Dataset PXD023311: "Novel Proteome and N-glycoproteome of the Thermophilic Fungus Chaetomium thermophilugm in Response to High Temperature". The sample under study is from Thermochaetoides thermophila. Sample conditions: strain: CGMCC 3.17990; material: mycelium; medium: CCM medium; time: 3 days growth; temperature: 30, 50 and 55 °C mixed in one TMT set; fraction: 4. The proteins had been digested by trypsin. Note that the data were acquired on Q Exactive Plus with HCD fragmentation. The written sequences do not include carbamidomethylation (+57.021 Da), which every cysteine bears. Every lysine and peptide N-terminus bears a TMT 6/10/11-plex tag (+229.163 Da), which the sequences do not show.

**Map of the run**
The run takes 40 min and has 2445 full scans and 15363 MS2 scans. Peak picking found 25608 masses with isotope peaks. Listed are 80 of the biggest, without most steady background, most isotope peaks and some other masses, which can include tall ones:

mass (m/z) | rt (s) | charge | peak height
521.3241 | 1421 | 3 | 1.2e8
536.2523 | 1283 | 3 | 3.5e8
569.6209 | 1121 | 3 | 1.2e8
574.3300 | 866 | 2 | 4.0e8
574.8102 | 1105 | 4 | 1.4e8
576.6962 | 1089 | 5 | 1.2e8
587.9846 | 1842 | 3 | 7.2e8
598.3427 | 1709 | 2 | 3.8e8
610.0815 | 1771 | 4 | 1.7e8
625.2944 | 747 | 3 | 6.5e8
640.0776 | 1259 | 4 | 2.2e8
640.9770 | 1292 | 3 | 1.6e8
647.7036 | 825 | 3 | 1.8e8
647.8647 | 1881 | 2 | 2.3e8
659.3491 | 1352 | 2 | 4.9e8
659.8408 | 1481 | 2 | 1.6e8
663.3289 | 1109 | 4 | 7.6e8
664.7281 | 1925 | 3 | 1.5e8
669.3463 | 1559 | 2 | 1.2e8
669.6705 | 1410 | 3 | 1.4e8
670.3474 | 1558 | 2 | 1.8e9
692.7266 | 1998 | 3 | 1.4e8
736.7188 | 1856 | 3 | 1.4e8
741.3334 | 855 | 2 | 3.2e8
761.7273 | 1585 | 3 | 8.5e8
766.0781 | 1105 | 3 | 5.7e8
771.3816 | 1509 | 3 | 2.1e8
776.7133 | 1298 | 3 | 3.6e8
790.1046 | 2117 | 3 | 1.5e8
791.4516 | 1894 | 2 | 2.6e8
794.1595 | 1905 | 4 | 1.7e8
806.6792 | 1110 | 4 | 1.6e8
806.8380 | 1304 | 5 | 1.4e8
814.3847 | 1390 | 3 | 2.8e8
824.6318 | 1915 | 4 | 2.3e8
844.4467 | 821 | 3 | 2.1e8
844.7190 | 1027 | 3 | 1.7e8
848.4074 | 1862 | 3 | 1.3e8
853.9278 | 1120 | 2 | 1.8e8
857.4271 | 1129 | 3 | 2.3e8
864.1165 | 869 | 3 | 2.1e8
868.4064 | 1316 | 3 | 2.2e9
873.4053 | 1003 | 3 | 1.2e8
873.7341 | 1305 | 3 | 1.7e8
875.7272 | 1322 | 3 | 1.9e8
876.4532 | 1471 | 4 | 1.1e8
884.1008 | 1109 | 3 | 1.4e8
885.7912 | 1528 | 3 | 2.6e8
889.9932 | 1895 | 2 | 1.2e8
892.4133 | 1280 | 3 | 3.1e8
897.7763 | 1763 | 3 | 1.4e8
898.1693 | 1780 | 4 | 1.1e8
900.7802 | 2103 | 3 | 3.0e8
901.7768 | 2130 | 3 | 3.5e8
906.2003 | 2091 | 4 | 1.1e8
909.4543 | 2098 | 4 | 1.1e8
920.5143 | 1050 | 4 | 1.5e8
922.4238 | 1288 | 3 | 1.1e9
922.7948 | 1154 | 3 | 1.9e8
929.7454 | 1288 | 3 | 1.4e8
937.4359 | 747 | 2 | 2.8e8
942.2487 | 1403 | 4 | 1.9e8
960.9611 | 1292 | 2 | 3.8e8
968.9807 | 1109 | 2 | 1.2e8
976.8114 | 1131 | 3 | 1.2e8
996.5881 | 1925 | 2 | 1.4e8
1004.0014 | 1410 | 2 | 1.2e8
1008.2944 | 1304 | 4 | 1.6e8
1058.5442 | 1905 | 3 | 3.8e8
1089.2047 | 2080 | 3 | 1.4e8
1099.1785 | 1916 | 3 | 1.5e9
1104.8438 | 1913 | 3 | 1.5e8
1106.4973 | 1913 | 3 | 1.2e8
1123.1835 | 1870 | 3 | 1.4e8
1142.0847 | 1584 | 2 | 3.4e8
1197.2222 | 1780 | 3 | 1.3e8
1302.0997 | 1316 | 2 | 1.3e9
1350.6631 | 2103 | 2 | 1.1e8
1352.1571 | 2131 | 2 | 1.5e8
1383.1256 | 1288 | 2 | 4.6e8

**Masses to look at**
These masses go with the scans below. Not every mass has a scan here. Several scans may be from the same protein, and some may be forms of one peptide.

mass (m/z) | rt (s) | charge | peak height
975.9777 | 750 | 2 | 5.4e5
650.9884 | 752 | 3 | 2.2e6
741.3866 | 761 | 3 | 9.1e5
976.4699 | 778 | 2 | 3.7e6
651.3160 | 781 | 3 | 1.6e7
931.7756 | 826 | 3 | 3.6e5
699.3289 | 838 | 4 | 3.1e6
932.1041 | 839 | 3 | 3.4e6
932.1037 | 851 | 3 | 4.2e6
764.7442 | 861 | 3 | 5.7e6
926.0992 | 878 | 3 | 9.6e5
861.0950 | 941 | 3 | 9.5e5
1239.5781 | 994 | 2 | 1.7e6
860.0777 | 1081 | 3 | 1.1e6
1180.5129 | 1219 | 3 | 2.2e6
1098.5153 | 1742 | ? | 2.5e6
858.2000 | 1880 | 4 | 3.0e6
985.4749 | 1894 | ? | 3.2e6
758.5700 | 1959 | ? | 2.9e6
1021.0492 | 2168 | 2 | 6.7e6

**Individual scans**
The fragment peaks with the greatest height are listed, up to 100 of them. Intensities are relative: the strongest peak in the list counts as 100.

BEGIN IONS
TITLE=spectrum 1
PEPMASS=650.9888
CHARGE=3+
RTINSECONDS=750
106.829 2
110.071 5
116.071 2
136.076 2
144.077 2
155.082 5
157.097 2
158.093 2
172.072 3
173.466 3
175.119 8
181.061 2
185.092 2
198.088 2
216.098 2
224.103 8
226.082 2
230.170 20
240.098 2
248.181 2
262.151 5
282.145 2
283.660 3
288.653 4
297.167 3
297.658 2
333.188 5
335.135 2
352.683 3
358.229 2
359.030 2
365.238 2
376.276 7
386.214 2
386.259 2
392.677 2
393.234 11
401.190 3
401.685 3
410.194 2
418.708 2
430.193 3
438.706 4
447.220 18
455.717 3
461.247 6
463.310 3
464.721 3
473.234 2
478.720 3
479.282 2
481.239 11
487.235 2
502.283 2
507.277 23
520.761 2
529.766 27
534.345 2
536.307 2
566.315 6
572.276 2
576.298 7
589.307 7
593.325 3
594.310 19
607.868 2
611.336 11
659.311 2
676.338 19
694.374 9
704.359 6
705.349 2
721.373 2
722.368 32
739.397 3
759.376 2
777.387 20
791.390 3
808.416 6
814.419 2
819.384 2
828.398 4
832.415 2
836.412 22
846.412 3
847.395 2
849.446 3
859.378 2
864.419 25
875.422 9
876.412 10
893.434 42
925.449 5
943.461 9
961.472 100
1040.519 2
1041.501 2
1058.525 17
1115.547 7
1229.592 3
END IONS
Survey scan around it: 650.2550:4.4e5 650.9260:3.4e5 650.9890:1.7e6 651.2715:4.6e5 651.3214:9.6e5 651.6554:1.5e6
Assigned peaks: 136.076 [Y immonium], 144.077 [internal NG-CO], 155.082 [internal GP], 157.097 [internal PS-CO], 158.093 [y1-NH3], 172.072 [internal NG], 175.119 [y1], 185.092 [internal PS], 198.088 [internal SQ-H2O], 216.098 [internal SQ], 230.170 [whole tag], 262.151 [y2], 282.145 [internal PPS], 333.188 [y3], 365.238 [a1], 393.234 [b1], 461.247 [y4], 479.282 [a2], 481.239 [y9(2+)], 507.277 [b2], 520.761 [y10-H2O(2+)], 529.766 [y10(2+)], 566.315 [a3], 572.276 [y5-NH3], 576.298 [b3-H2O], 589.307 [y5], 594.310 [b3], 659.311 [y6-NH3], 676.338 [y6], 694.374 [a4], 704.359 [b4-H2O], 722.368 [b4], 759.376 [y7-H2O], 777.387 [y7], 808.416 [a5], 819.384 [b5-NH3], 836.412 [b5], 846.412 [y8-H2O], 847.395 [y8-NH3], 864.419 [y8], 875.422 [b6-H2O], 876.412 [b6-NH3], 893.434 [b6], 943.461 [y9-H2O], 961.472 [y9], 1040.519 [y10-H2O], 1041.501 [y10-NH3], 1058.525 [y10], 1115.547 [y11], 1229.592 [y12]
Leading candidate: YNSQNGPPSTSQQASR, 99%
Source protein: EDC4-like protein pdc1 beta-propeller domain-containing protein (CTHT_0007720, G0RYS4, Chaetomium thermophilum)

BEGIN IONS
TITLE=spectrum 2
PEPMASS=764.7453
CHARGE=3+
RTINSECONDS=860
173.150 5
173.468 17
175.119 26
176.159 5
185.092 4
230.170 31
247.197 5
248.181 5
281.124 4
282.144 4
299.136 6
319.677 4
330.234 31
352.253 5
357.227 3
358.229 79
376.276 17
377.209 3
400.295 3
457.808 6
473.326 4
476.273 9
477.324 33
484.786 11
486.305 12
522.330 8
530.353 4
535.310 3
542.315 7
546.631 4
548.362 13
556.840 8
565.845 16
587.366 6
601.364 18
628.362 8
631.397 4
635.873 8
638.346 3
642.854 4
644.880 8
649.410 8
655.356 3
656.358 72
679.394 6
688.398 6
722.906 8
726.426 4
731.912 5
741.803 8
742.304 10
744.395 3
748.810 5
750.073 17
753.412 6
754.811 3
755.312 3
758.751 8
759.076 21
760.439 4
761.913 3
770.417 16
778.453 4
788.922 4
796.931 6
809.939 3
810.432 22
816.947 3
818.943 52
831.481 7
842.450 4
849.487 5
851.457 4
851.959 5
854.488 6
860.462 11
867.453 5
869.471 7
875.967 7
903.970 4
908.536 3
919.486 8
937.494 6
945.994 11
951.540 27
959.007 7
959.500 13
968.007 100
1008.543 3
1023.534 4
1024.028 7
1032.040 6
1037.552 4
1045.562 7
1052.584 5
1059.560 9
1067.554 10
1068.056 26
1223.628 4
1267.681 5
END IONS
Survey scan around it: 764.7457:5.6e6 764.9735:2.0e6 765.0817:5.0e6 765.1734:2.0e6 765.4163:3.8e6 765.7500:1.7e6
Assigned peaks: 175.119 [y1], 185.092 [internal PS], 230.170 [whole tag], 281.124 [internal PSN-H2O], 282.144 [internal PPS], 299.136 [internal PSN], 330.234 [a1], 358.229 [b1], 476.273 [y9-NH3(2+)], 484.786 [y9(2+)], 486.305 [y4], 535.310 [y10(2+)], 542.315 [b3], 628.362 [a4], 638.346 [b4-H2O], 642.854 [y13(2+)], 656.358 [b4], 726.426 [y6-NH3], 753.412 [b5], 758.751 [precursor-H2O(3+)], 759.076 [precursor-NH3(3+)], 770.417 [y16(2+)], 809.939 [y17-H2O(2+)], 810.432 [y17-NH3(2+)], 818.943 [y17(2+)], 854.488 [y8-NH3], 867.453 [y18-NH3(2+)], 875.967 [y18(2+)], 903.970 [b17(2+)], 919.486 [y19(2+)], 937.494 [b7], 951.540 [y9-NH3], 959.007 [y20-H2O(2+)], 959.500 [y20-NH3(2+)], 968.007 [y20(2+)], 1052.584 [y10-NH3], 1059.560 [b20(2+)], 1223.628 [b11], 1267.681 [y13-NH3]
Leading candidate: QPSNPPSAGGTTPGATRPTIR, 99%
Source protein: Spt20-like SEP domain-containing protein (CTHT_0007190, G0RYM2, Chaetomium thermophilum)

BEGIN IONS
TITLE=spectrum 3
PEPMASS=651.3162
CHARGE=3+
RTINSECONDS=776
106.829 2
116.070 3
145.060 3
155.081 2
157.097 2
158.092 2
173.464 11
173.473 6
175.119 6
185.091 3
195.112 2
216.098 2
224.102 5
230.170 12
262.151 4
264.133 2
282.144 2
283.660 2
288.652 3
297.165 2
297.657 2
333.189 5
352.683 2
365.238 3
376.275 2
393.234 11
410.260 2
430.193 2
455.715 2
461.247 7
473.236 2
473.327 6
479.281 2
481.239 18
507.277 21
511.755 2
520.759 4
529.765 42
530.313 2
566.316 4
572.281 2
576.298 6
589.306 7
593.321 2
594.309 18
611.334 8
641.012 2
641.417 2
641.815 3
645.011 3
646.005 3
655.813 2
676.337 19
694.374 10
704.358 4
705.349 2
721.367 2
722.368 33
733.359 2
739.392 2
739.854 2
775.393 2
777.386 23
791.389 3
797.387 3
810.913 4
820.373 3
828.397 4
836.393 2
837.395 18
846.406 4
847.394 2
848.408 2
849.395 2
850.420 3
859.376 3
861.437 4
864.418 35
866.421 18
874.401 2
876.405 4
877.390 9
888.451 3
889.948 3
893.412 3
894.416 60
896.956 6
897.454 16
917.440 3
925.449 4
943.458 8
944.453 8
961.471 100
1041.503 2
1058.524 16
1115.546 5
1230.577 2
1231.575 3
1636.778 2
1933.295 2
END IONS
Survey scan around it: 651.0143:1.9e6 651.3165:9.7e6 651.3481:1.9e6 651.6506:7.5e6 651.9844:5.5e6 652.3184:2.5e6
Against scan 1, this peptide measures about 0.98 Da heavier. Shared peaks include that scan's y6, y7, y8, y9, y9(2+), y10, y10(2+) and y11. Shifted by that mass: that scan's b5 to 837.395, b6 to 894.416, y12 to 1230.577.
Assigned peaks: 155.081 [internal GP], 157.097 [internal PS-CO], 158.092 [y1-NH3], 175.119 [y1], 185.091 [internal PS], 195.112 [internal PP], 216.098 [internal SQ], 230.170 [whole tag], 262.151 [y2], 264.133 [internal PPS-H2O], 282.144 [internal PPS], 333.189 [y3], 365.238 [a1], 393.234 [b1], 461.247 [y4], 479.281 [a2], 481.239 [y9(2+)], 507.277 [b2], 520.759 [y10-H2O(2+)], 529.765 [y10(2+)], 566.316 [a3], 572.281 [y5-NH3], 576.298 [b3-H2O], 589.306 [y5], 594.309 [b3], 676.337 [y6], 694.374 [a4], 704.358 [b4-H2O], 722.368 [b4], 777.386 [y7], 820.373 [b5-NH3], 837.395 [b5], 846.406 [y8-H2O], 847.394 [y8-NH3], 864.418 [y8], 866.421 [a6], 876.405 [b6-H2O], 877.390 [b6-NH3], 894.416 [b6], 943.458 [y9-H2O], 944.453 [y9-NH3], 961.471 [y9], 1041.503 [y10-NH3], 1058.524 [y10], 1115.546 [y11], 1230.577 [y12], 1231.575 [y12 isotope]
Leading candidate: YNSQN(deam)GPPSTSQQASR, 99%
Source protein: EDC4-like protein pdc1 beta-propeller domain-containing protein (CTHT_0007720, G0RYS4, Chaetomium thermophilum)

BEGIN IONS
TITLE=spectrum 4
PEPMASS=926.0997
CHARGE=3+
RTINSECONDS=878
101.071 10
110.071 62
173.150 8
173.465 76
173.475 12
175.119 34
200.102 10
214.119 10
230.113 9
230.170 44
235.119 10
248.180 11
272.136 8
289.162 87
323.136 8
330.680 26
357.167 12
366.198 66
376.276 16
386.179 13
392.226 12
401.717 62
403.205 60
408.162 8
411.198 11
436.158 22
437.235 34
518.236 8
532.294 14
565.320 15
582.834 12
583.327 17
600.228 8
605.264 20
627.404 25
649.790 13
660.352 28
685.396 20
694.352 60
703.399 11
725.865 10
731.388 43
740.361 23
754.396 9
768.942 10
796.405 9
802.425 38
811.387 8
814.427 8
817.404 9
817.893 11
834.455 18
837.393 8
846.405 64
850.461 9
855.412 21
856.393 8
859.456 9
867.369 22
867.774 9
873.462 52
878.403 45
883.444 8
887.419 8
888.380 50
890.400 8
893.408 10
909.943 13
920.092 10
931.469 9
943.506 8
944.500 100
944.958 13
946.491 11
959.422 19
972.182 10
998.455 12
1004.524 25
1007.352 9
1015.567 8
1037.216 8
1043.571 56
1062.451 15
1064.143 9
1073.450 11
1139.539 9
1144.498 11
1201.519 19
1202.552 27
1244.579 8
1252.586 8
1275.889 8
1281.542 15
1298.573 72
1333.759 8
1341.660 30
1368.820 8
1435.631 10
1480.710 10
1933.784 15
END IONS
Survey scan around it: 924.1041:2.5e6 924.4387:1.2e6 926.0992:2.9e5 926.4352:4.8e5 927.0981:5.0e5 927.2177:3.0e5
Assigned peaks: 101.071 [Q immonium], 110.071 [H immonium], 175.119 [y1], 214.119 [internal AAA], 230.170 [whole tag], 272.136 [y2-NH3], 289.162 [y2], 386.179 [y3-NH3], 403.205 [y3], 411.198 [internal PGANA], 532.294 [b3], 660.352 [b4], 703.399 [a5], 731.388 [b5], 740.361 [b13(2+)], 802.425 [b6], 817.404 [b15(2+)], 867.369 [y17(2+)], 873.462 [b7], 909.943 [b17(2+)], 920.092 [precursor-H2O(3+)], 944.500 [b8], 1043.571 [b9], 1244.579 [b24(2+)]
Leading candidate: SSQQAAAAVSN(-nh3)DHPGANAPGESNNNR, 50% or SSQQAAAAVSNDHPGAN(-nh3)APGESNNNR, 10%
Source protein: EDC4-like protein pdc1 beta-propeller domain-containing protein (CTHT_0007720, G0RYS4, Chaetomium thermophilum), if the peptide is right

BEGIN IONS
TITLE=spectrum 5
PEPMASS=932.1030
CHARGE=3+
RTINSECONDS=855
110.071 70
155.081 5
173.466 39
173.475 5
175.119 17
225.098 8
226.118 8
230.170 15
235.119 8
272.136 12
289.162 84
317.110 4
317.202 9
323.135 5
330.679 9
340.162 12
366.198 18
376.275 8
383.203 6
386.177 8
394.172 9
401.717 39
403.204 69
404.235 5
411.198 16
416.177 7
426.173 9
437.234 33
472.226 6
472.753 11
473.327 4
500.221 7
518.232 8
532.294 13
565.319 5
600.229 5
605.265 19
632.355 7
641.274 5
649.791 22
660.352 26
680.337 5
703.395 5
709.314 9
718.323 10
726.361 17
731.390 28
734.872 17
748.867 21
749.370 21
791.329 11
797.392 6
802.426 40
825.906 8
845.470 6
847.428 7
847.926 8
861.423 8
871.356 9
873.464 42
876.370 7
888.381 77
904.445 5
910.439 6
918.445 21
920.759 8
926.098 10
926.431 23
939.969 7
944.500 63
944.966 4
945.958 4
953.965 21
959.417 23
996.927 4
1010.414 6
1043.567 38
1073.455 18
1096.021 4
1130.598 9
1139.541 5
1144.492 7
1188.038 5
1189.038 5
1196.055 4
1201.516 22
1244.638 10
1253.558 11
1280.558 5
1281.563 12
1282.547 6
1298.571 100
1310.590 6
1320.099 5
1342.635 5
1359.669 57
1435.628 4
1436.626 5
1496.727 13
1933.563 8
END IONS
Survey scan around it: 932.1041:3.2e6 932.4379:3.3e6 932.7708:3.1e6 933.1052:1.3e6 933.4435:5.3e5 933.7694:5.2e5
Assigned peaks: 110.071 [H immonium], 155.081 [internal PG], 175.119 [y1], 226.118 [internal PGA], 230.170 [whole tag], 235.119 [internal HP], 272.136 [y2-NH3], 289.162 [y2], 317.110 [internal SND], 317.202 [b1], 340.162 [internal PGAN], 386.177 [y3-NH3], 403.204 [y3], 404.235 [b2], 411.198 [internal PGANA], 416.177 [internal VSND], 500.221 [y4-H2O], 518.232 [y4], 532.294 [b3], 600.229 [internal PGESN(deam)N], 605.265 [y5], 632.355 [a4], 641.274 [y13-NH3(2+)], 649.791 [y13(2+)], 660.352 [b4], 703.395 [a5], 709.314 [y14-H2O(2+)], 718.323 [y14(2+)], 731.390 [b5], 748.867 [b13(2+)], 749.370 [b13(2+) isotope], 791.329 [y7], 797.392 [b14(2+)], 802.426 [b6], 825.906 [b15(2+)], 845.470 [a7], 861.423 [b16(2+)], 871.356 [y8-NH3], 873.464 [b7], 876.370 [y17(2+)], 888.381 [y8], 918.445 [b17(2+)], 926.098 [precursor-H2O(3+)], 926.431 [precursor-NH3(3+)], 944.500 [b8], 944.966 [b18-H2O(2+)], 953.965 [b18(2+)], 959.417 [y9], 1043.567 [b9], 1073.455 [y10], 1130.598 [b10], 1144.492 [y11], 1188.038 [b23-NH3(2+)], 1201.516 [y12], 1244.638 [b11], 1280.558 [y13-H2O], 1298.571 [y13], 1310.590 [b25(2+)], 1342.635 [b12-NH3], 1359.669 [b12], 1435.628 [y14], 1436.626 [y14 isotope], 1496.727 [b13]
Leading candidate: SSQQAAAAVSNDHPGANAPGESN(deam)NNR, 95%
Source protein: EDC4-like protein pdc1 beta-propeller domain-containing protein (CTHT_0007720, G0RYS4, Chaetomium thermophilum)

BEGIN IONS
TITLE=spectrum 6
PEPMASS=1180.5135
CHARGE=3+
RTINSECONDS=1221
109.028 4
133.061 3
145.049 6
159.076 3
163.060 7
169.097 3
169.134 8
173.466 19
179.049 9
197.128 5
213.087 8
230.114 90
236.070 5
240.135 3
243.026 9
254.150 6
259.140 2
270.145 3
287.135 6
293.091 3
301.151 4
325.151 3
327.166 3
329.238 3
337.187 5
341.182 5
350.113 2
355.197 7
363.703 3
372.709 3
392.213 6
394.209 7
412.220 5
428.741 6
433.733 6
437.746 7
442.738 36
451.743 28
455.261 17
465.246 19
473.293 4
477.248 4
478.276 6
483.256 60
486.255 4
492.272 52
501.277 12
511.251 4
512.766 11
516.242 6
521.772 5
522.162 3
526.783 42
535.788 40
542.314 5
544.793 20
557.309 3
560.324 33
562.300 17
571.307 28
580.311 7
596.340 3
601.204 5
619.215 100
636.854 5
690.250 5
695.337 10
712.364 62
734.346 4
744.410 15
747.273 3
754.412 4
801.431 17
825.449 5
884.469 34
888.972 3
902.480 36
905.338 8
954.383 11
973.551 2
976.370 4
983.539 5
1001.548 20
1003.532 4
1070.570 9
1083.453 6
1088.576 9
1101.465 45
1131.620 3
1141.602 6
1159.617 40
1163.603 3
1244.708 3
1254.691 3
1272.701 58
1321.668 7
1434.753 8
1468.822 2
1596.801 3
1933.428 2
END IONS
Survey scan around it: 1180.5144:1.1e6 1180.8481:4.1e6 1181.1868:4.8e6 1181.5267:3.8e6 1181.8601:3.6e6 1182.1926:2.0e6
Assigned peaks: 433.733 [y5-H2O(2+)], 442.738 [y5(2+)], 884.469 [y5]
Leading candidate: MAYGDDDDDRRQDEEEEELDETDYK, 50%
Source protein: ATP-dependent DNA helicase II subunit 1 (CTHT_0032510, G0S575, Chaetomium thermophilum), if the peptide is right

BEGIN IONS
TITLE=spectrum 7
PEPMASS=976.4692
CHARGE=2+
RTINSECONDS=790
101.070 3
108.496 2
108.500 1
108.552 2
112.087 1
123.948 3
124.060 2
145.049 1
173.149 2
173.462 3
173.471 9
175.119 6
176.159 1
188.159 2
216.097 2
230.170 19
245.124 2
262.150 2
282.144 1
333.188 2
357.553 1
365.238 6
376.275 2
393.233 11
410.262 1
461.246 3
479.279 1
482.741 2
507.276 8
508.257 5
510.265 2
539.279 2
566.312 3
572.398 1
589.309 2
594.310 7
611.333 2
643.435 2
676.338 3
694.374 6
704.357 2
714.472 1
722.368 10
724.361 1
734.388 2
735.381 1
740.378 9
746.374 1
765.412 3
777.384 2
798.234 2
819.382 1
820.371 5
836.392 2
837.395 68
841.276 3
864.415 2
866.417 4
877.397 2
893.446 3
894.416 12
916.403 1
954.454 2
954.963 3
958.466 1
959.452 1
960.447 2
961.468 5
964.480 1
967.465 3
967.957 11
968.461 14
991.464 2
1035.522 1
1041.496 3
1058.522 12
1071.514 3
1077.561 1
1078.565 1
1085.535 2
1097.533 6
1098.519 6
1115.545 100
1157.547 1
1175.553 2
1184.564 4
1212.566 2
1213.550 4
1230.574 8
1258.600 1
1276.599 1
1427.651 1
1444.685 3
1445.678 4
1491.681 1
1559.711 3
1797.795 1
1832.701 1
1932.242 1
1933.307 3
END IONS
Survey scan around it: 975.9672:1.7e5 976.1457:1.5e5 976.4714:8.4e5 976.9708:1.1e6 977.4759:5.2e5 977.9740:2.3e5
The same neutral mass as scan 3, in a different charge state and at about the same time. Recurring here: scan 3's y5, y6, y7, y8, y9, y10, y11 and y12.
Assigned peaks: 101.070 [Q immonium], 112.087 [R-NH3 immonium], 175.119 [y1], 216.097 [internal SQ], 230.170 [whole tag], 245.124 [y2-NH3], 262.150 [y2], 282.144 [internal PPS], 333.188 [y3], 365.238 [a1], 393.233 [b1], 461.246 [y4], 479.279 [a2], 507.276 [b2], 566.312 [a3], 589.309 [y5], 594.310 [b3], 676.338 [y6], 694.374 [a4], 704.357 [b4-H2O], 722.368 [b4], 777.384 [y7], 819.382 [b5-H2O], 820.371 [b5-NH3], 837.395 [b5], 864.415 [y8], 866.417 [a6], 877.397 [b6-NH3], 894.416 [b6], 961.468 [y9], 967.465 [precursor-H2O(2+)], 967.957 [precursor-NH3(2+)], 968.461 [precursor-NH3(2+) isotope], 991.464 [b7], 1041.496 [y10-NH3], 1058.522 [y10], 1097.533 [y11-H2O], 1098.519 [y11-NH3], 1115.545 [y11], 1157.547 [b9-H2O], 1175.553 [b9], 1212.566 [y12-H2O], 1213.550 [y12-NH3], 1230.574 [y12], 1258.600 [b10-H2O], 1276.599 [b10], 1427.651 [y14-H2O], 1491.681 [b12], 1559.711 [y15]
Leading candidate: YNSQN(deam)GPPSTSQQASR, 99%
Source protein: EDC4-like protein pdc1 beta-propeller domain-containing protein (CTHT_0007720, G0RYS4, Chaetomium thermophilum)

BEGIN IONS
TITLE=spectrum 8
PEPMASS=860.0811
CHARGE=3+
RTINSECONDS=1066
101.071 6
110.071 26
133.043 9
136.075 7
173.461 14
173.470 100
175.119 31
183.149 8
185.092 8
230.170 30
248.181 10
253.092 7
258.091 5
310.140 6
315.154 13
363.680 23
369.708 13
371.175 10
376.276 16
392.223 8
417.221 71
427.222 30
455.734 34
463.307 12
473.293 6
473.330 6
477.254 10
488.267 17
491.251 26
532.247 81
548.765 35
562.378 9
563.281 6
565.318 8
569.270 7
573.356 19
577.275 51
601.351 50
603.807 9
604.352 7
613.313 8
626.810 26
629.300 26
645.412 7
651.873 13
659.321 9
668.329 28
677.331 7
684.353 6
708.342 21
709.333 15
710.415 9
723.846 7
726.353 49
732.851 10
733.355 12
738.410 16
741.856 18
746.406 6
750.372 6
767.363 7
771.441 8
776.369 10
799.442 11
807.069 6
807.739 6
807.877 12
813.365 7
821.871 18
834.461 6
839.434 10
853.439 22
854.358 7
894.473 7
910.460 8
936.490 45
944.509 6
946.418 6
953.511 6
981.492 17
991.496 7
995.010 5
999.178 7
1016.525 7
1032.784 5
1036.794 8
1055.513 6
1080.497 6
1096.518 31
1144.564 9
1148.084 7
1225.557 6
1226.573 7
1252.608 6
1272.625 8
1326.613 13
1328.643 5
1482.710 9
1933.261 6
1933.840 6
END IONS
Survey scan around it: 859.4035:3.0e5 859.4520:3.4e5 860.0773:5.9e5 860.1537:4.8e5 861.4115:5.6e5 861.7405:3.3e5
Assigned peaks: 101.071 [Q immonium], 110.071 [H immonium], 133.043 [C(cam) immonium], 175.119 [y1], 230.170 [whole tag], 253.092 [internal HD], 258.091 [internal CP], 310.140 [internal PPN(deam)], 315.154 [y6(2+)], 363.680 [y7(2+)], 369.708 [b5(2+)], 371.175 [internal CPI], 417.221 [y4], 427.222 [b6(2+)], 455.734 [b7(2+)], 488.267 [b3], 491.251 [b8(2+)], 532.247 [y5], 548.765 [b9(2+)], 573.356 [a4], 577.275 [b10(2+)], 601.351 [b4], 626.810 [b11(2+)], 629.300 [y6], 668.329 [b12-H2O(2+)], 677.331 [b12(2+)], 709.333 [y7-NH3], 710.415 [a5], 726.353 [y7], 732.851 [b13-H2O(2+)], 733.355 [b13-H2O(2+) isotope], 738.410 [b5], 741.856 [b13(2+)], 821.871 [b14(2+)], 839.434 [y8], 853.439 [b6], 910.460 [b7], 936.490 [y9], 981.492 [b8], 1096.518 [b9], 1225.557 [y11], 1252.608 [b11], 1326.613 [y12], 1482.710 [b13]
Leading candidate: GSNLHDGAN(deam)GVTECPIPPN(deam)GGQR, 65%
Source protein: laccase (CTHT_0020300, G0S3A5, Chaetomium thermophilum), if the peptide is right

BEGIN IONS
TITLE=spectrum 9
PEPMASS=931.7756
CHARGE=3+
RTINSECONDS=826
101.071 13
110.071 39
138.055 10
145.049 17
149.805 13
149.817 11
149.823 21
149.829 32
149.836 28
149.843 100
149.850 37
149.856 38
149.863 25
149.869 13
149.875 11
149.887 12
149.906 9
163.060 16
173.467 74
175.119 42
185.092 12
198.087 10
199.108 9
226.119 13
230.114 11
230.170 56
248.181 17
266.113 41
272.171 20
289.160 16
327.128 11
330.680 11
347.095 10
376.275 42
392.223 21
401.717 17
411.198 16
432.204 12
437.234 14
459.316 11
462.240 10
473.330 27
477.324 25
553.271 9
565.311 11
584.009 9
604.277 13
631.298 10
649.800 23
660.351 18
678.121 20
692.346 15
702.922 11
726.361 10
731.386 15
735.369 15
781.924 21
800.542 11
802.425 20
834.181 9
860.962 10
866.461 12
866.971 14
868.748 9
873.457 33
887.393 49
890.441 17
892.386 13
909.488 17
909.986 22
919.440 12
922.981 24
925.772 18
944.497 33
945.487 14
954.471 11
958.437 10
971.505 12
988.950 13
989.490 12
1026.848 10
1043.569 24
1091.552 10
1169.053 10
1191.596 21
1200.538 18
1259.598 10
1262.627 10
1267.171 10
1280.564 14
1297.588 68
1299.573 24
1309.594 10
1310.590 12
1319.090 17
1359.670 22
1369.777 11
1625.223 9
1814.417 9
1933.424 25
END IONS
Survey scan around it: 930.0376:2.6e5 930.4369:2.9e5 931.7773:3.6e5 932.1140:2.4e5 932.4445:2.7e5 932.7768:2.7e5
Compared with scan 5, the neutral mass is about 0.98 Da lighter. The peaks in common include scan 5's b5, b6, b7, b8, b9, b12, y1 and y2. Moved by the same mass: scan 5's y5 to 604.277, y8 to 887.393, y9 to 958.437, y12 to 1200.538, y13 to 1297.588.
Assigned peaks: 101.071 [Q immonium], 110.071 [H immonium], 175.119 [y1], 226.119 [internal PGA], 230.170 [whole tag], 289.160 [y2], 411.198 [internal PGANA], 604.277 [y5], 660.351 [b4], 731.386 [b5], 802.425 [b6], 873.457 [b7], 887.393 [y8], 925.772 [precursor-H2O(3+)], 944.497 [b8], 958.437 [y9], 1043.569 [b9], 1200.538 [y12], 1280.564 [y13-NH3], 1297.588 [y13], 1359.670 [b12]
Leading candidate: SSQQAAAAVSNDHPGANAPGESNNNR, 99%
Source protein: EDC4-like protein pdc1 beta-propeller domain-containing protein (CTHT_0007720, G0RYS4, Chaetomium thermophilum)

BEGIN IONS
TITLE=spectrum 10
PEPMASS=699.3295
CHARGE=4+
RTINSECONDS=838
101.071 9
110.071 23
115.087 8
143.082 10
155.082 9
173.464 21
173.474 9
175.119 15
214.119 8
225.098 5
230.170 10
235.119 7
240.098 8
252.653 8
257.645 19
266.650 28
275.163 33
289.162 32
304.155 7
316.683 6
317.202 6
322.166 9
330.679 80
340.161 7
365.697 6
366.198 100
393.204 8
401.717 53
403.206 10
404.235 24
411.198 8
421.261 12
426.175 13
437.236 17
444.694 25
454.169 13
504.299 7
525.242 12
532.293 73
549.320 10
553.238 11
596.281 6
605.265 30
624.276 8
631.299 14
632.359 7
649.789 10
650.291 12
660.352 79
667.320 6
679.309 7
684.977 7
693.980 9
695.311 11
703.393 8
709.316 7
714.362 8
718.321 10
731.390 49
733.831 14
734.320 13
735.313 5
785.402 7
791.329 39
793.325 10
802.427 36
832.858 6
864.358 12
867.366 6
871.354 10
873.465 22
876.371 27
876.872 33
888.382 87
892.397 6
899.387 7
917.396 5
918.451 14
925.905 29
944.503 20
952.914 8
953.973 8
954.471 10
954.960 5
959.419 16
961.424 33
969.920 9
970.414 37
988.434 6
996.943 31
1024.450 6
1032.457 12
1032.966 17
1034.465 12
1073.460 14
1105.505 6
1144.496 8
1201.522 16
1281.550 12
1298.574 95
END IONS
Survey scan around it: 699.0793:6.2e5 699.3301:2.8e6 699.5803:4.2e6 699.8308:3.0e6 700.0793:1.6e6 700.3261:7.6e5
Same neutral mass as scan 5, at another charge and at about the same time. Shared peaks include that scan's y9, y10, y11, y12, y13, y13(2+), y14(2+) and y17(2+).
Assigned peaks: 101.071 [Q immonium], 110.071 [H immonium], 115.087 [internal AA-CO], 143.082 [internal AA], 155.082 [internal PG], 175.119 [y1], 214.119 [internal AAA], 230.170 [whole tag], 235.119 [internal HP], 289.162 [y2], 317.202 [b1], 340.161 [internal PGAN], 403.206 [y3], 404.235 [b2], 411.198 [internal PGANA], 444.694 [y8(2+)], 454.169 [internal SNDH], 504.299 [a3], 532.293 [b3], 605.265 [y5], 632.359 [a4], 649.789 [y13(2+)], 650.291 [y13(2+) isotope], 660.352 [b4], 703.393 [a5], 709.316 [y14-H2O(2+)], 714.362 [b5-NH3], 718.321 [y14(2+)], 731.390 [b5], 785.402 [b6-NH3], 791.329 [y7], 802.427 [b6], 832.858 [y16(2+)], 867.366 [y17-H2O(2+)], 871.354 [y8-NH3], 873.465 [b7], 876.371 [y17(2+)], 876.872 [y17(2+) isotope], 888.382 [y8], 917.396 [y18-NH3(2+)], 918.451 [b17(2+)], 925.905 [y18(2+)], 944.503 [b8], 952.914 [y19-NH3(2+)], 953.973 [b18(2+)], 954.471 [b18(2+) isotope], 959.419 [y9], 961.424 [y19(2+)], 988.434 [y20-NH3(2+)], 996.943 [y20(2+)], 1032.457 [y21(2+)], 1032.966 [y21(2+) isotope], 1073.460 [y10], 1144.496 [y11], 1201.522 [y12], 1281.550 [y13-NH3], 1298.574 [y13]
Leading candidate: SSQQAAAAVSNDHPGANAPGESN(deam)NNR, 85% or SSQQAAAAVSNDHPGANAPGESNN(deam)NR, 10%
Source protein: EDC4-like protein pdc1 beta-propeller domain-containing protein (CTHT_0007720, G0RYS4, Chaetomium thermophilum)

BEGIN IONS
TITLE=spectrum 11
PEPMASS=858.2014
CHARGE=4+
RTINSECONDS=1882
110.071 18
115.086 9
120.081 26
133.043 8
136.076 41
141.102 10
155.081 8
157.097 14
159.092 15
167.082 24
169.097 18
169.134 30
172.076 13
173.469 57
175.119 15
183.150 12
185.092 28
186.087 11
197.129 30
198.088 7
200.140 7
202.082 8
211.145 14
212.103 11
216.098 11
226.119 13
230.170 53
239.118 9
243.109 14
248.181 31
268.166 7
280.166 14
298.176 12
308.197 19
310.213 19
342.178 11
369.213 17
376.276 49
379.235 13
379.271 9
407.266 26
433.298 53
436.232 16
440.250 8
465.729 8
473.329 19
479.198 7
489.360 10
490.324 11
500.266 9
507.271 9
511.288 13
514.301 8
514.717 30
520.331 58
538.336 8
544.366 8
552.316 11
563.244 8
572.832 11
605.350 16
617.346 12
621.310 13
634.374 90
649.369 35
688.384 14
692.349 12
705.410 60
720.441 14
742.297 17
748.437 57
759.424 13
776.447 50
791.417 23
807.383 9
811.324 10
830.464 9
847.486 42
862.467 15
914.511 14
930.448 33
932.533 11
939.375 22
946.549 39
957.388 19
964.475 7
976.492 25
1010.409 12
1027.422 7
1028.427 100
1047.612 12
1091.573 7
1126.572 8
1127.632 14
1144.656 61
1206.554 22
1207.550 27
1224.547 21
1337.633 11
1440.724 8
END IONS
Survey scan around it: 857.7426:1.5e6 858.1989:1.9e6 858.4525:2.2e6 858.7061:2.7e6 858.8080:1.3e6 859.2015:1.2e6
Assigned peaks: 141.102 [internal AP-CO], 157.097 [internal VG], 167.082 [internal PS-H2O], 169.097 [internal AP], 169.134 [internal PV-CO], 183.150 [internal PL-CO], 185.092 [internal PS], 186.087 [internal GQ], 197.129 [internal PV], 198.088 [internal SQ-H2O], 202.082 [internal SN], 211.145 [internal PL], 212.103 [internal NP], 216.098 [internal SQ], 230.170 [whole tag], 243.109 [internal GGQ], 268.166 [internal APV], 280.166 [internal PSI-H2O], 298.176 [internal PSI], 308.197 [internal PPL], 310.213 [internal PVL], 342.178 [internal VGGQ], 369.213 [internal PSIA], 376.276 [y1], 407.266 [internal PPLV], 433.298 [y2], 440.250 [internal PSIAA], 500.266 [b3-H3PO4], 511.288 [internal PVLSN], 520.331 [y3], 552.316 [internal PLVGGQ], 572.832 [y10(2+)], 617.346 [y4-NH3], 634.374 [y4], 688.384 [y5-NH3], 705.410 [y5], 742.297 [b5], 759.424 [y6-NH3], 776.447 [y6], 811.324 [b6-H2O], 830.464 [y7-NH3], 847.486 [y7], 930.448 [b8-H3PO4], 939.375 [b7-H2O], 946.549 [y18(2+)], 957.388 [b7], 1010.409 [b8-H2O], 1028.427 [b8], 1047.612 [y9], 1126.572 [b10-H3PO4], 1127.632 [y10-NH3], 1144.656 [y10], 1224.547 [b10], 1337.633 [b11], 1440.724 [b13-H3PO4]
Leading candidate: SNS(ph)GSSQAPVLSNPPLVGGQVPSIAAANSGK, 55% or S(ph)NSGSSQAPVLSNPPLVGGQVPSIAAANSGK, 30% or SNSGS(ph)SQAPVLSNPPLVGGQVPSIAAANSGK, 10%
Source protein: Chromatin assembly factor 1-like protein (CTHT_0059200, G0SD74, Chaetomium thermophilum)

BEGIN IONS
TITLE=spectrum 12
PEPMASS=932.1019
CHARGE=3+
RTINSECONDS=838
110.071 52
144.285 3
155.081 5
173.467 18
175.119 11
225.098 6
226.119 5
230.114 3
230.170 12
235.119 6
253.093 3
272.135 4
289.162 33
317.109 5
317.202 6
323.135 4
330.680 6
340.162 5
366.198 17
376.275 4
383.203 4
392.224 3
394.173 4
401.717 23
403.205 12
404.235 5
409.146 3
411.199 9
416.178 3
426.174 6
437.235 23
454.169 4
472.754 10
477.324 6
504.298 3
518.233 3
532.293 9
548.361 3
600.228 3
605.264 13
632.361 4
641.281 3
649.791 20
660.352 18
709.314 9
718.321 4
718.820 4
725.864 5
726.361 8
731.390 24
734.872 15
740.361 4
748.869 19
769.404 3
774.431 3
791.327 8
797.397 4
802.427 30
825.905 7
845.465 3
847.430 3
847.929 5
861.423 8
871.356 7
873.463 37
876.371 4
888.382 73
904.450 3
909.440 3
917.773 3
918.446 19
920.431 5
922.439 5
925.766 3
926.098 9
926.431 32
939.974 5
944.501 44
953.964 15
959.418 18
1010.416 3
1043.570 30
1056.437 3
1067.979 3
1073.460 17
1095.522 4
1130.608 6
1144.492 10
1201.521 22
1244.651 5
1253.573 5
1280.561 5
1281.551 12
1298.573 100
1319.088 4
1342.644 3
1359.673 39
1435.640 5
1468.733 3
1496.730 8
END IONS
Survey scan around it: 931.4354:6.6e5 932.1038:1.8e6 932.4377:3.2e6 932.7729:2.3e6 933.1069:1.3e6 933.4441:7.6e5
The same precursor as scan 5 and at about the same time. The peaks in common include scan 5's y10, y11, y12, y13, y13(2+), y14, y14(2+) and y17(2+).
Assigned peaks: 110.071 [H immonium], 155.081 [internal PG], 175.119 [y1], 225.098 [internal DH-CO], 226.119 [internal PGA], 230.170 [whole tag], 235.119 [internal HP], 253.093 [internal DH], 272.135 [y2-NH3], 289.162 [y2], 317.109 [internal SND], 317.202 [b1], 340.162 [internal PGAN], 403.205 [y3], 404.235 [b2], 411.199 [internal PGANA], 416.178 [internal VSND], 454.169 [internal SNDH], 504.298 [a3], 518.233 [y4], 532.293 [b3], 600.228 [internal PGESN(deam)N], 605.264 [y5], 632.361 [a4], 641.281 [y13-NH3(2+)], 649.791 [y13(2+)], 660.352 [b4], 709.314 [y14-H2O(2+)], 718.321 [y14(2+)], 718.820 [y14(2+) isotope], 731.390 [b5], 740.361 [b13-NH3(2+)], 748.869 [b13(2+)], 774.431 [a6], 791.327 [y7], 797.397 [b14(2+)], 802.427 [b6], 825.905 [b15(2+)], 845.465 [a7], 861.423 [b16(2+)], 871.356 [y8-NH3], 873.463 [b7], 876.371 [y17(2+)], 888.382 [y8], 909.440 [b17-H2O(2+)], 918.446 [b17(2+)], 926.098 [precursor-H2O(3+)], 926.431 [precursor-NH3(3+)], 944.501 [b8], 953.964 [b18(2+)], 959.418 [y9], 1043.570 [b9], 1056.437 [y10-NH3], 1067.979 [y22(2+)], 1073.460 [y10], 1095.522 [b21(2+)], 1130.608 [b10], 1144.492 [y11], 1201.521 [y12], 1244.651 [b11], 1253.573 [b24(2+)], 1280.561 [y13-H2O], 1281.551 [y13-NH3], 1298.573 [y13], 1342.644 [b12-NH3], 1359.673 [b12], 1435.640 [y14], 1468.733 [a13], 1496.730 [b13]
Leading candidate: SSQQAAAAVSNDHPGANAPGESN(deam)NNR, 90% or SSQQAAAAVSNDHPGANAPGESNN(deam)NR, 10%
Source protein: EDC4-like protein pdc1 beta-propeller domain-containing protein (CTHT_0007720, G0RYS4, Chaetomium thermophilum)

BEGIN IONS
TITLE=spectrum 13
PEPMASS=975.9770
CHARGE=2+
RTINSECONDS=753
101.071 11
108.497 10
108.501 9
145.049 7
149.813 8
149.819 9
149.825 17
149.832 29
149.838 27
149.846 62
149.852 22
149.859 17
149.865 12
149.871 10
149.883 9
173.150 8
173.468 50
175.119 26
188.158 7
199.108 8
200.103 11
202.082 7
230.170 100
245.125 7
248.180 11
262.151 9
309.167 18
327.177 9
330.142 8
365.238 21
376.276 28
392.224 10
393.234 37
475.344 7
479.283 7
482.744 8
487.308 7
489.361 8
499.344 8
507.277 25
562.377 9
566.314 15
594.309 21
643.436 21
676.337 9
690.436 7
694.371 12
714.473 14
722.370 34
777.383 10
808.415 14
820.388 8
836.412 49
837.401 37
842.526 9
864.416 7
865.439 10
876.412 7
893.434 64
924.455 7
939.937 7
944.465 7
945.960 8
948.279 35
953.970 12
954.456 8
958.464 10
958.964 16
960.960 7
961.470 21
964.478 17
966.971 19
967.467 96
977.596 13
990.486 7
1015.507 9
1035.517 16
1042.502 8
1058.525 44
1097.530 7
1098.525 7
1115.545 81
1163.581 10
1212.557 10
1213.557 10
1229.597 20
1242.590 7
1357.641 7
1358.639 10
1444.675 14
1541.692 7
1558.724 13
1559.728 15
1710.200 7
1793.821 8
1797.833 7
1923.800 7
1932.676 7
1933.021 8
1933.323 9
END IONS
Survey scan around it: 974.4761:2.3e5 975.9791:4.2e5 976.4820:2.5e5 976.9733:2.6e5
The same neutral mass as scan 1, at another charge and at about the same time. The peaks in common include scan 1's y2, y6, y7, y8, y9, y10, y11 and y12.
Assigned peaks: 101.071 [Q immonium], 175.119 [y1], 200.103 [internal QA], 202.082 [internal NS], 230.170 [whole tag], 245.125 [y2-NH3], 262.151 [y2], 330.142 [internal NSQ], 365.238 [a1], 393.234 [b1], 479.283 [a2], 507.277 [b2], 566.314 [a3], 594.309 [b3], 676.337 [y6], 694.371 [a4], 722.370 [b4], 777.383 [y7], 808.415 [a5], 836.412 [b5], 864.416 [y8], 865.439 [a6], 876.412 [b6-NH3], 893.434 [b6], 961.470 [y9], 966.971 [precursor-H2O(2+)], 967.467 [precursor-NH3(2+)], 990.486 [b7], 1058.525 [y10], 1097.530 [y11-H2O], 1098.525 [y11-NH3], 1115.545 [y11], 1212.557 [y12-NH3], 1213.557 [y12-NH3 isotope], 1229.597 [y12], 1357.641 [y13], 1358.639 [y13 isotope], 1444.675 [y14], 1541.692 [y15-NH3], 1558.724 [y15], 1559.728 [y15 isotope]
Leading candidate: YNSQNGPPSTSQQASR, 99%
Source protein: EDC4-like protein pdc1 beta-propeller domain-containing protein (CTHT_0007720, G0RYS4, Chaetomium thermophilum)

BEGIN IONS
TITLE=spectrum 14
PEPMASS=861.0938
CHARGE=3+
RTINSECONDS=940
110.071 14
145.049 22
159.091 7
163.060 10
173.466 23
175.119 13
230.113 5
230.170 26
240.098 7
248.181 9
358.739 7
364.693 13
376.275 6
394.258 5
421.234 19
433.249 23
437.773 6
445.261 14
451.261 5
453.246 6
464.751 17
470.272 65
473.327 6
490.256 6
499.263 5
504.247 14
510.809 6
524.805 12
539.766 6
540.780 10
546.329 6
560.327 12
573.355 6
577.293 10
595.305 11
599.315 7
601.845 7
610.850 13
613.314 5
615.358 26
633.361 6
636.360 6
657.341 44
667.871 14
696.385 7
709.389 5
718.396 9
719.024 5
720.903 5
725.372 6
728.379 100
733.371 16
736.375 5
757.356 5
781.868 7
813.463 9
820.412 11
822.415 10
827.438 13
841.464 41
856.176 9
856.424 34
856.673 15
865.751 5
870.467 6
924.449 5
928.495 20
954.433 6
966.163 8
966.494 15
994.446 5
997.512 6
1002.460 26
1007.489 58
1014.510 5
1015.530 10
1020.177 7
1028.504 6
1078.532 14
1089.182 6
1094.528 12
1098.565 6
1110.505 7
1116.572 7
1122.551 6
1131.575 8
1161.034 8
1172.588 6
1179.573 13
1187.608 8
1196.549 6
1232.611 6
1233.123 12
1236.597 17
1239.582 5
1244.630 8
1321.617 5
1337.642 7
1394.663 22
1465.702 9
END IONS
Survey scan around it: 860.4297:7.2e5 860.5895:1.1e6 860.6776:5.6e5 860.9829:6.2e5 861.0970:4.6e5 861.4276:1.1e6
Assigned peaks: 110.071 [H immonium], 175.119 [y1], 230.113 [internal TAG], 230.170 [whole tag], 445.261 [b3], 453.246 [y4-NH3], 470.272 [y4], 504.247 [y9(2+)], 539.766 [y10(2+)], 599.315 [y5], 657.341 [b5], 728.379 [b6], 736.375 [y6], 813.463 [a7], 841.464 [b7], 928.495 [b8], 997.512 [b9-H2O], 1007.489 [y9], 1015.530 [b9], 1078.532 [y10], 1098.565 [b10-H2O], 1116.572 [b10], 1179.573 [y11], 1187.608 [b11], 1236.597 [y12], 1244.630 [b12], 1337.642 [y13], 1394.663 [y14], 1465.702 [y15]
Leading candidate: GASPDAISSTAGTGTAPSSHEPPTR, 99%
Source protein: Modin (CTHT_0021150, G0S8B5, Chaetomium thermophilum)

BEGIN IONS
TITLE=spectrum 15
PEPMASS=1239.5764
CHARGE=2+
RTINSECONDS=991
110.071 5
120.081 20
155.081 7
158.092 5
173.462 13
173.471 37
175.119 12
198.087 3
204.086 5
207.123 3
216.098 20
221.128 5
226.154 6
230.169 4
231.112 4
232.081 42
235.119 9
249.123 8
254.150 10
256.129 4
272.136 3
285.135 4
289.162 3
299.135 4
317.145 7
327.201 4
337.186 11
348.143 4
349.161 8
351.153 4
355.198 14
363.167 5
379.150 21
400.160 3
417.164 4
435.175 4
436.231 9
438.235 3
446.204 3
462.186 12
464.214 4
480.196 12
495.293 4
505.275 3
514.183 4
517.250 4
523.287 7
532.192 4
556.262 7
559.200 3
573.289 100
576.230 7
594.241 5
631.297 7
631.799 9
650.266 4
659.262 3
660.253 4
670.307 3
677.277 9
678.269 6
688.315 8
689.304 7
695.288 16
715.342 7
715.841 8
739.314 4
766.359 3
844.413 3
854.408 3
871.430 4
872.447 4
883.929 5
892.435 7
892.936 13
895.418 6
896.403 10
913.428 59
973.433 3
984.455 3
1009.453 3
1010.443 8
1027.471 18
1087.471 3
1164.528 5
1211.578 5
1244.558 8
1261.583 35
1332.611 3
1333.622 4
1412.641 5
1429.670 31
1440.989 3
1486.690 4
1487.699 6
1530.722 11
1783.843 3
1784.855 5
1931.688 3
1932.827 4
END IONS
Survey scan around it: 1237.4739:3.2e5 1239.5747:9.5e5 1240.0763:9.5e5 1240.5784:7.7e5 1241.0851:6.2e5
Assigned peaks: none made
Leading candidate: unknown

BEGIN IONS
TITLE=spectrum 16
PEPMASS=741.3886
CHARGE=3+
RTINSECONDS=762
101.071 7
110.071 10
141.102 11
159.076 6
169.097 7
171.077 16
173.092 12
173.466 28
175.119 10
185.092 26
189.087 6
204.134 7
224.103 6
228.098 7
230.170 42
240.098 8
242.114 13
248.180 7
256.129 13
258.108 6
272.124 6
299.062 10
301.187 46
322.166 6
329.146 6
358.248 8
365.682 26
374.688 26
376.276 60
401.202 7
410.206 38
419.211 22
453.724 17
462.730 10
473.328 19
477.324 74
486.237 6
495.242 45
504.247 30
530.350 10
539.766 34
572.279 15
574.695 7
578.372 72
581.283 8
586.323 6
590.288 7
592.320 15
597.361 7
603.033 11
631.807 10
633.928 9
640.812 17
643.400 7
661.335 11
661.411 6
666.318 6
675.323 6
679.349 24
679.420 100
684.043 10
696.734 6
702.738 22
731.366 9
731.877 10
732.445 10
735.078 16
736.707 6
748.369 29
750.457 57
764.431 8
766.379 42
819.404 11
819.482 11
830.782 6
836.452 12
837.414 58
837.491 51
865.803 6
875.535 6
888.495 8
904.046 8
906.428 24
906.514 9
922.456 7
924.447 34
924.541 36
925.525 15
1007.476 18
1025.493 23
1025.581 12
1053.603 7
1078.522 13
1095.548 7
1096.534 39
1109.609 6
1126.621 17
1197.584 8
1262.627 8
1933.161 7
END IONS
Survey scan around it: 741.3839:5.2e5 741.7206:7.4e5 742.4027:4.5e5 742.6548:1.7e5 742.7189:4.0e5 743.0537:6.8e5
Assigned peaks: 159.076 [internal SA], 171.077 [internal ST-H2O], 173.092 [internal TA], 189.087 [internal ST], 230.170 [whole tag], 376.276 [y1], 477.324 [y2], 578.372 [y3], 592.320 [b4], 661.335 [b5-H2O], 661.411 [y4-H2O], 679.349 [b5], 679.420 [y4], 732.445 [y5-H2O], 748.369 [b6-H2O], 750.457 [y5], 766.379 [b6], 819.404 [b7-H2O], 819.482 [y6-H2O], 837.414 [b7], 837.491 [y6], 906.428 [b8-H2O], 906.514 [y7-H2O], 924.447 [b8], 1007.476 [b9-H2O], 1025.493 [b9], 1025.581 [y8], 1078.522 [b10-H2O], 1096.534 [b10], 1126.621 [y9], 1197.584 [b11]
Leading candidate: SSSTSSASTATTSSATTTK, 99%
Source protein: Putative UPF0619 GPI-anchored membrane protein (CTHT_0072360, G0SFW3, Chaetomium thermophilum)

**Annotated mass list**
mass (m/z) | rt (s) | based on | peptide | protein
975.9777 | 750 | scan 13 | YNSQNGPPSTSQQASR | EDC4-like protein pdc1 beta-propeller domain-containing protein (G0RYS4)
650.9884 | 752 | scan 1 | YNSQNGPPSTSQQASR | EDC4-like protein pdc1 beta-propeller domain-containing protein (G0RYS4)
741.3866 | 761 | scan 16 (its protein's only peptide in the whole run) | SSSTSSASTATTSSATTTK | Putative UPF0619 GPI-anchored membrane protein (G0SFW3) (rests on one peptide)
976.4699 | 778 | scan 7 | YNSQN(deam)GPPSTSQQASR | EDC4-like protein pdc1 beta-propeller domain-containing protein (G0RYS4)
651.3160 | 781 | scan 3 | YNSQN(deam)GPPSTSQQASR | EDC4-like protein pdc1 beta-propeller domain-containing protein (G0RYS4)
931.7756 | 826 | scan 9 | SSQQAAAAVSNDHPGANAPGESNNNR | EDC4-like protein pdc1 beta-propeller domain-containing protein (G0RYS4)
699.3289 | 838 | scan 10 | SSQQAAAAVSNDHPGANAPGESN(deam)NNR (site uncertain) | EDC4-like protein pdc1 beta-propeller domain-containing protein (G0RYS4)
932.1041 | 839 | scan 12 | SSQQAAAAVSNDHPGANAPGESN(deam)NNR (site uncertain) | EDC4-like protein pdc1 beta-propeller domain-containing protein (G0RYS4)
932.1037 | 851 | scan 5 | SSQQAAAAVSNDHPGANAPGESN(deam)NNR | EDC4-like protein pdc1 beta-propeller domain-containing protein (G0RYS4)
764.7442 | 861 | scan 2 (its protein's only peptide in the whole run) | QPSNPPSAGGTTPGATRPTIR | Spt20-like SEP domain-containing protein (G0RYM2) (rests on one peptide)
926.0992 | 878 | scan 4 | SSQQAAAAVSN(-nh3)DHPGANAPGESNNNR (uncertain) | EDC4-like protein pdc1 beta-propeller domain-containing protein (G0RYS4), if the peptide is right
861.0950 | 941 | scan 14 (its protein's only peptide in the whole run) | GASPDAISSTAGTGTAPSSHEPPTR | Modin (G0S8B5) (rests on one peptide)
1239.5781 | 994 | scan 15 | not assigned | -
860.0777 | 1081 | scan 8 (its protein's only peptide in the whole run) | GSNLHDGAN(deam)GVTECPIPPN(deam)GGQR (uncertain) | laccase (G0S3A5), if the peptide is right (rests on one peptide)
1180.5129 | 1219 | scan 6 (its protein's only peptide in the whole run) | MAYGDDDDDRRQDEEEEELDETDYK (only a guess) | ATP-dependent DNA helicase II subunit 1 (G0S575), if the peptide is right (rests on one peptide)
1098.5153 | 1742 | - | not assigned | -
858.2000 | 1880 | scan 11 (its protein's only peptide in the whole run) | SNS(ph)GSSQAPVLSNPPLVGGQVPSIAAANSGK (site uncertain) | Chromatin assembly factor 1-like protein (G0SD74) (rests on one peptide)
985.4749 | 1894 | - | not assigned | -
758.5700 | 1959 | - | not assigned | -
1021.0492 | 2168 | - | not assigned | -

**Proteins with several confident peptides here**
- Scans 1, 3, 5, 7, 9, 10, 12 and 13: 2 peptides of EDC4-like protein pdc1 beta-propeller domain-containing protein (CTHT_0007720, G0RYS4, Chaetomium thermophilum). These scans cover residues 149-164 and 1094-1119 of its 1659 residues. Scan 4 may belong here too.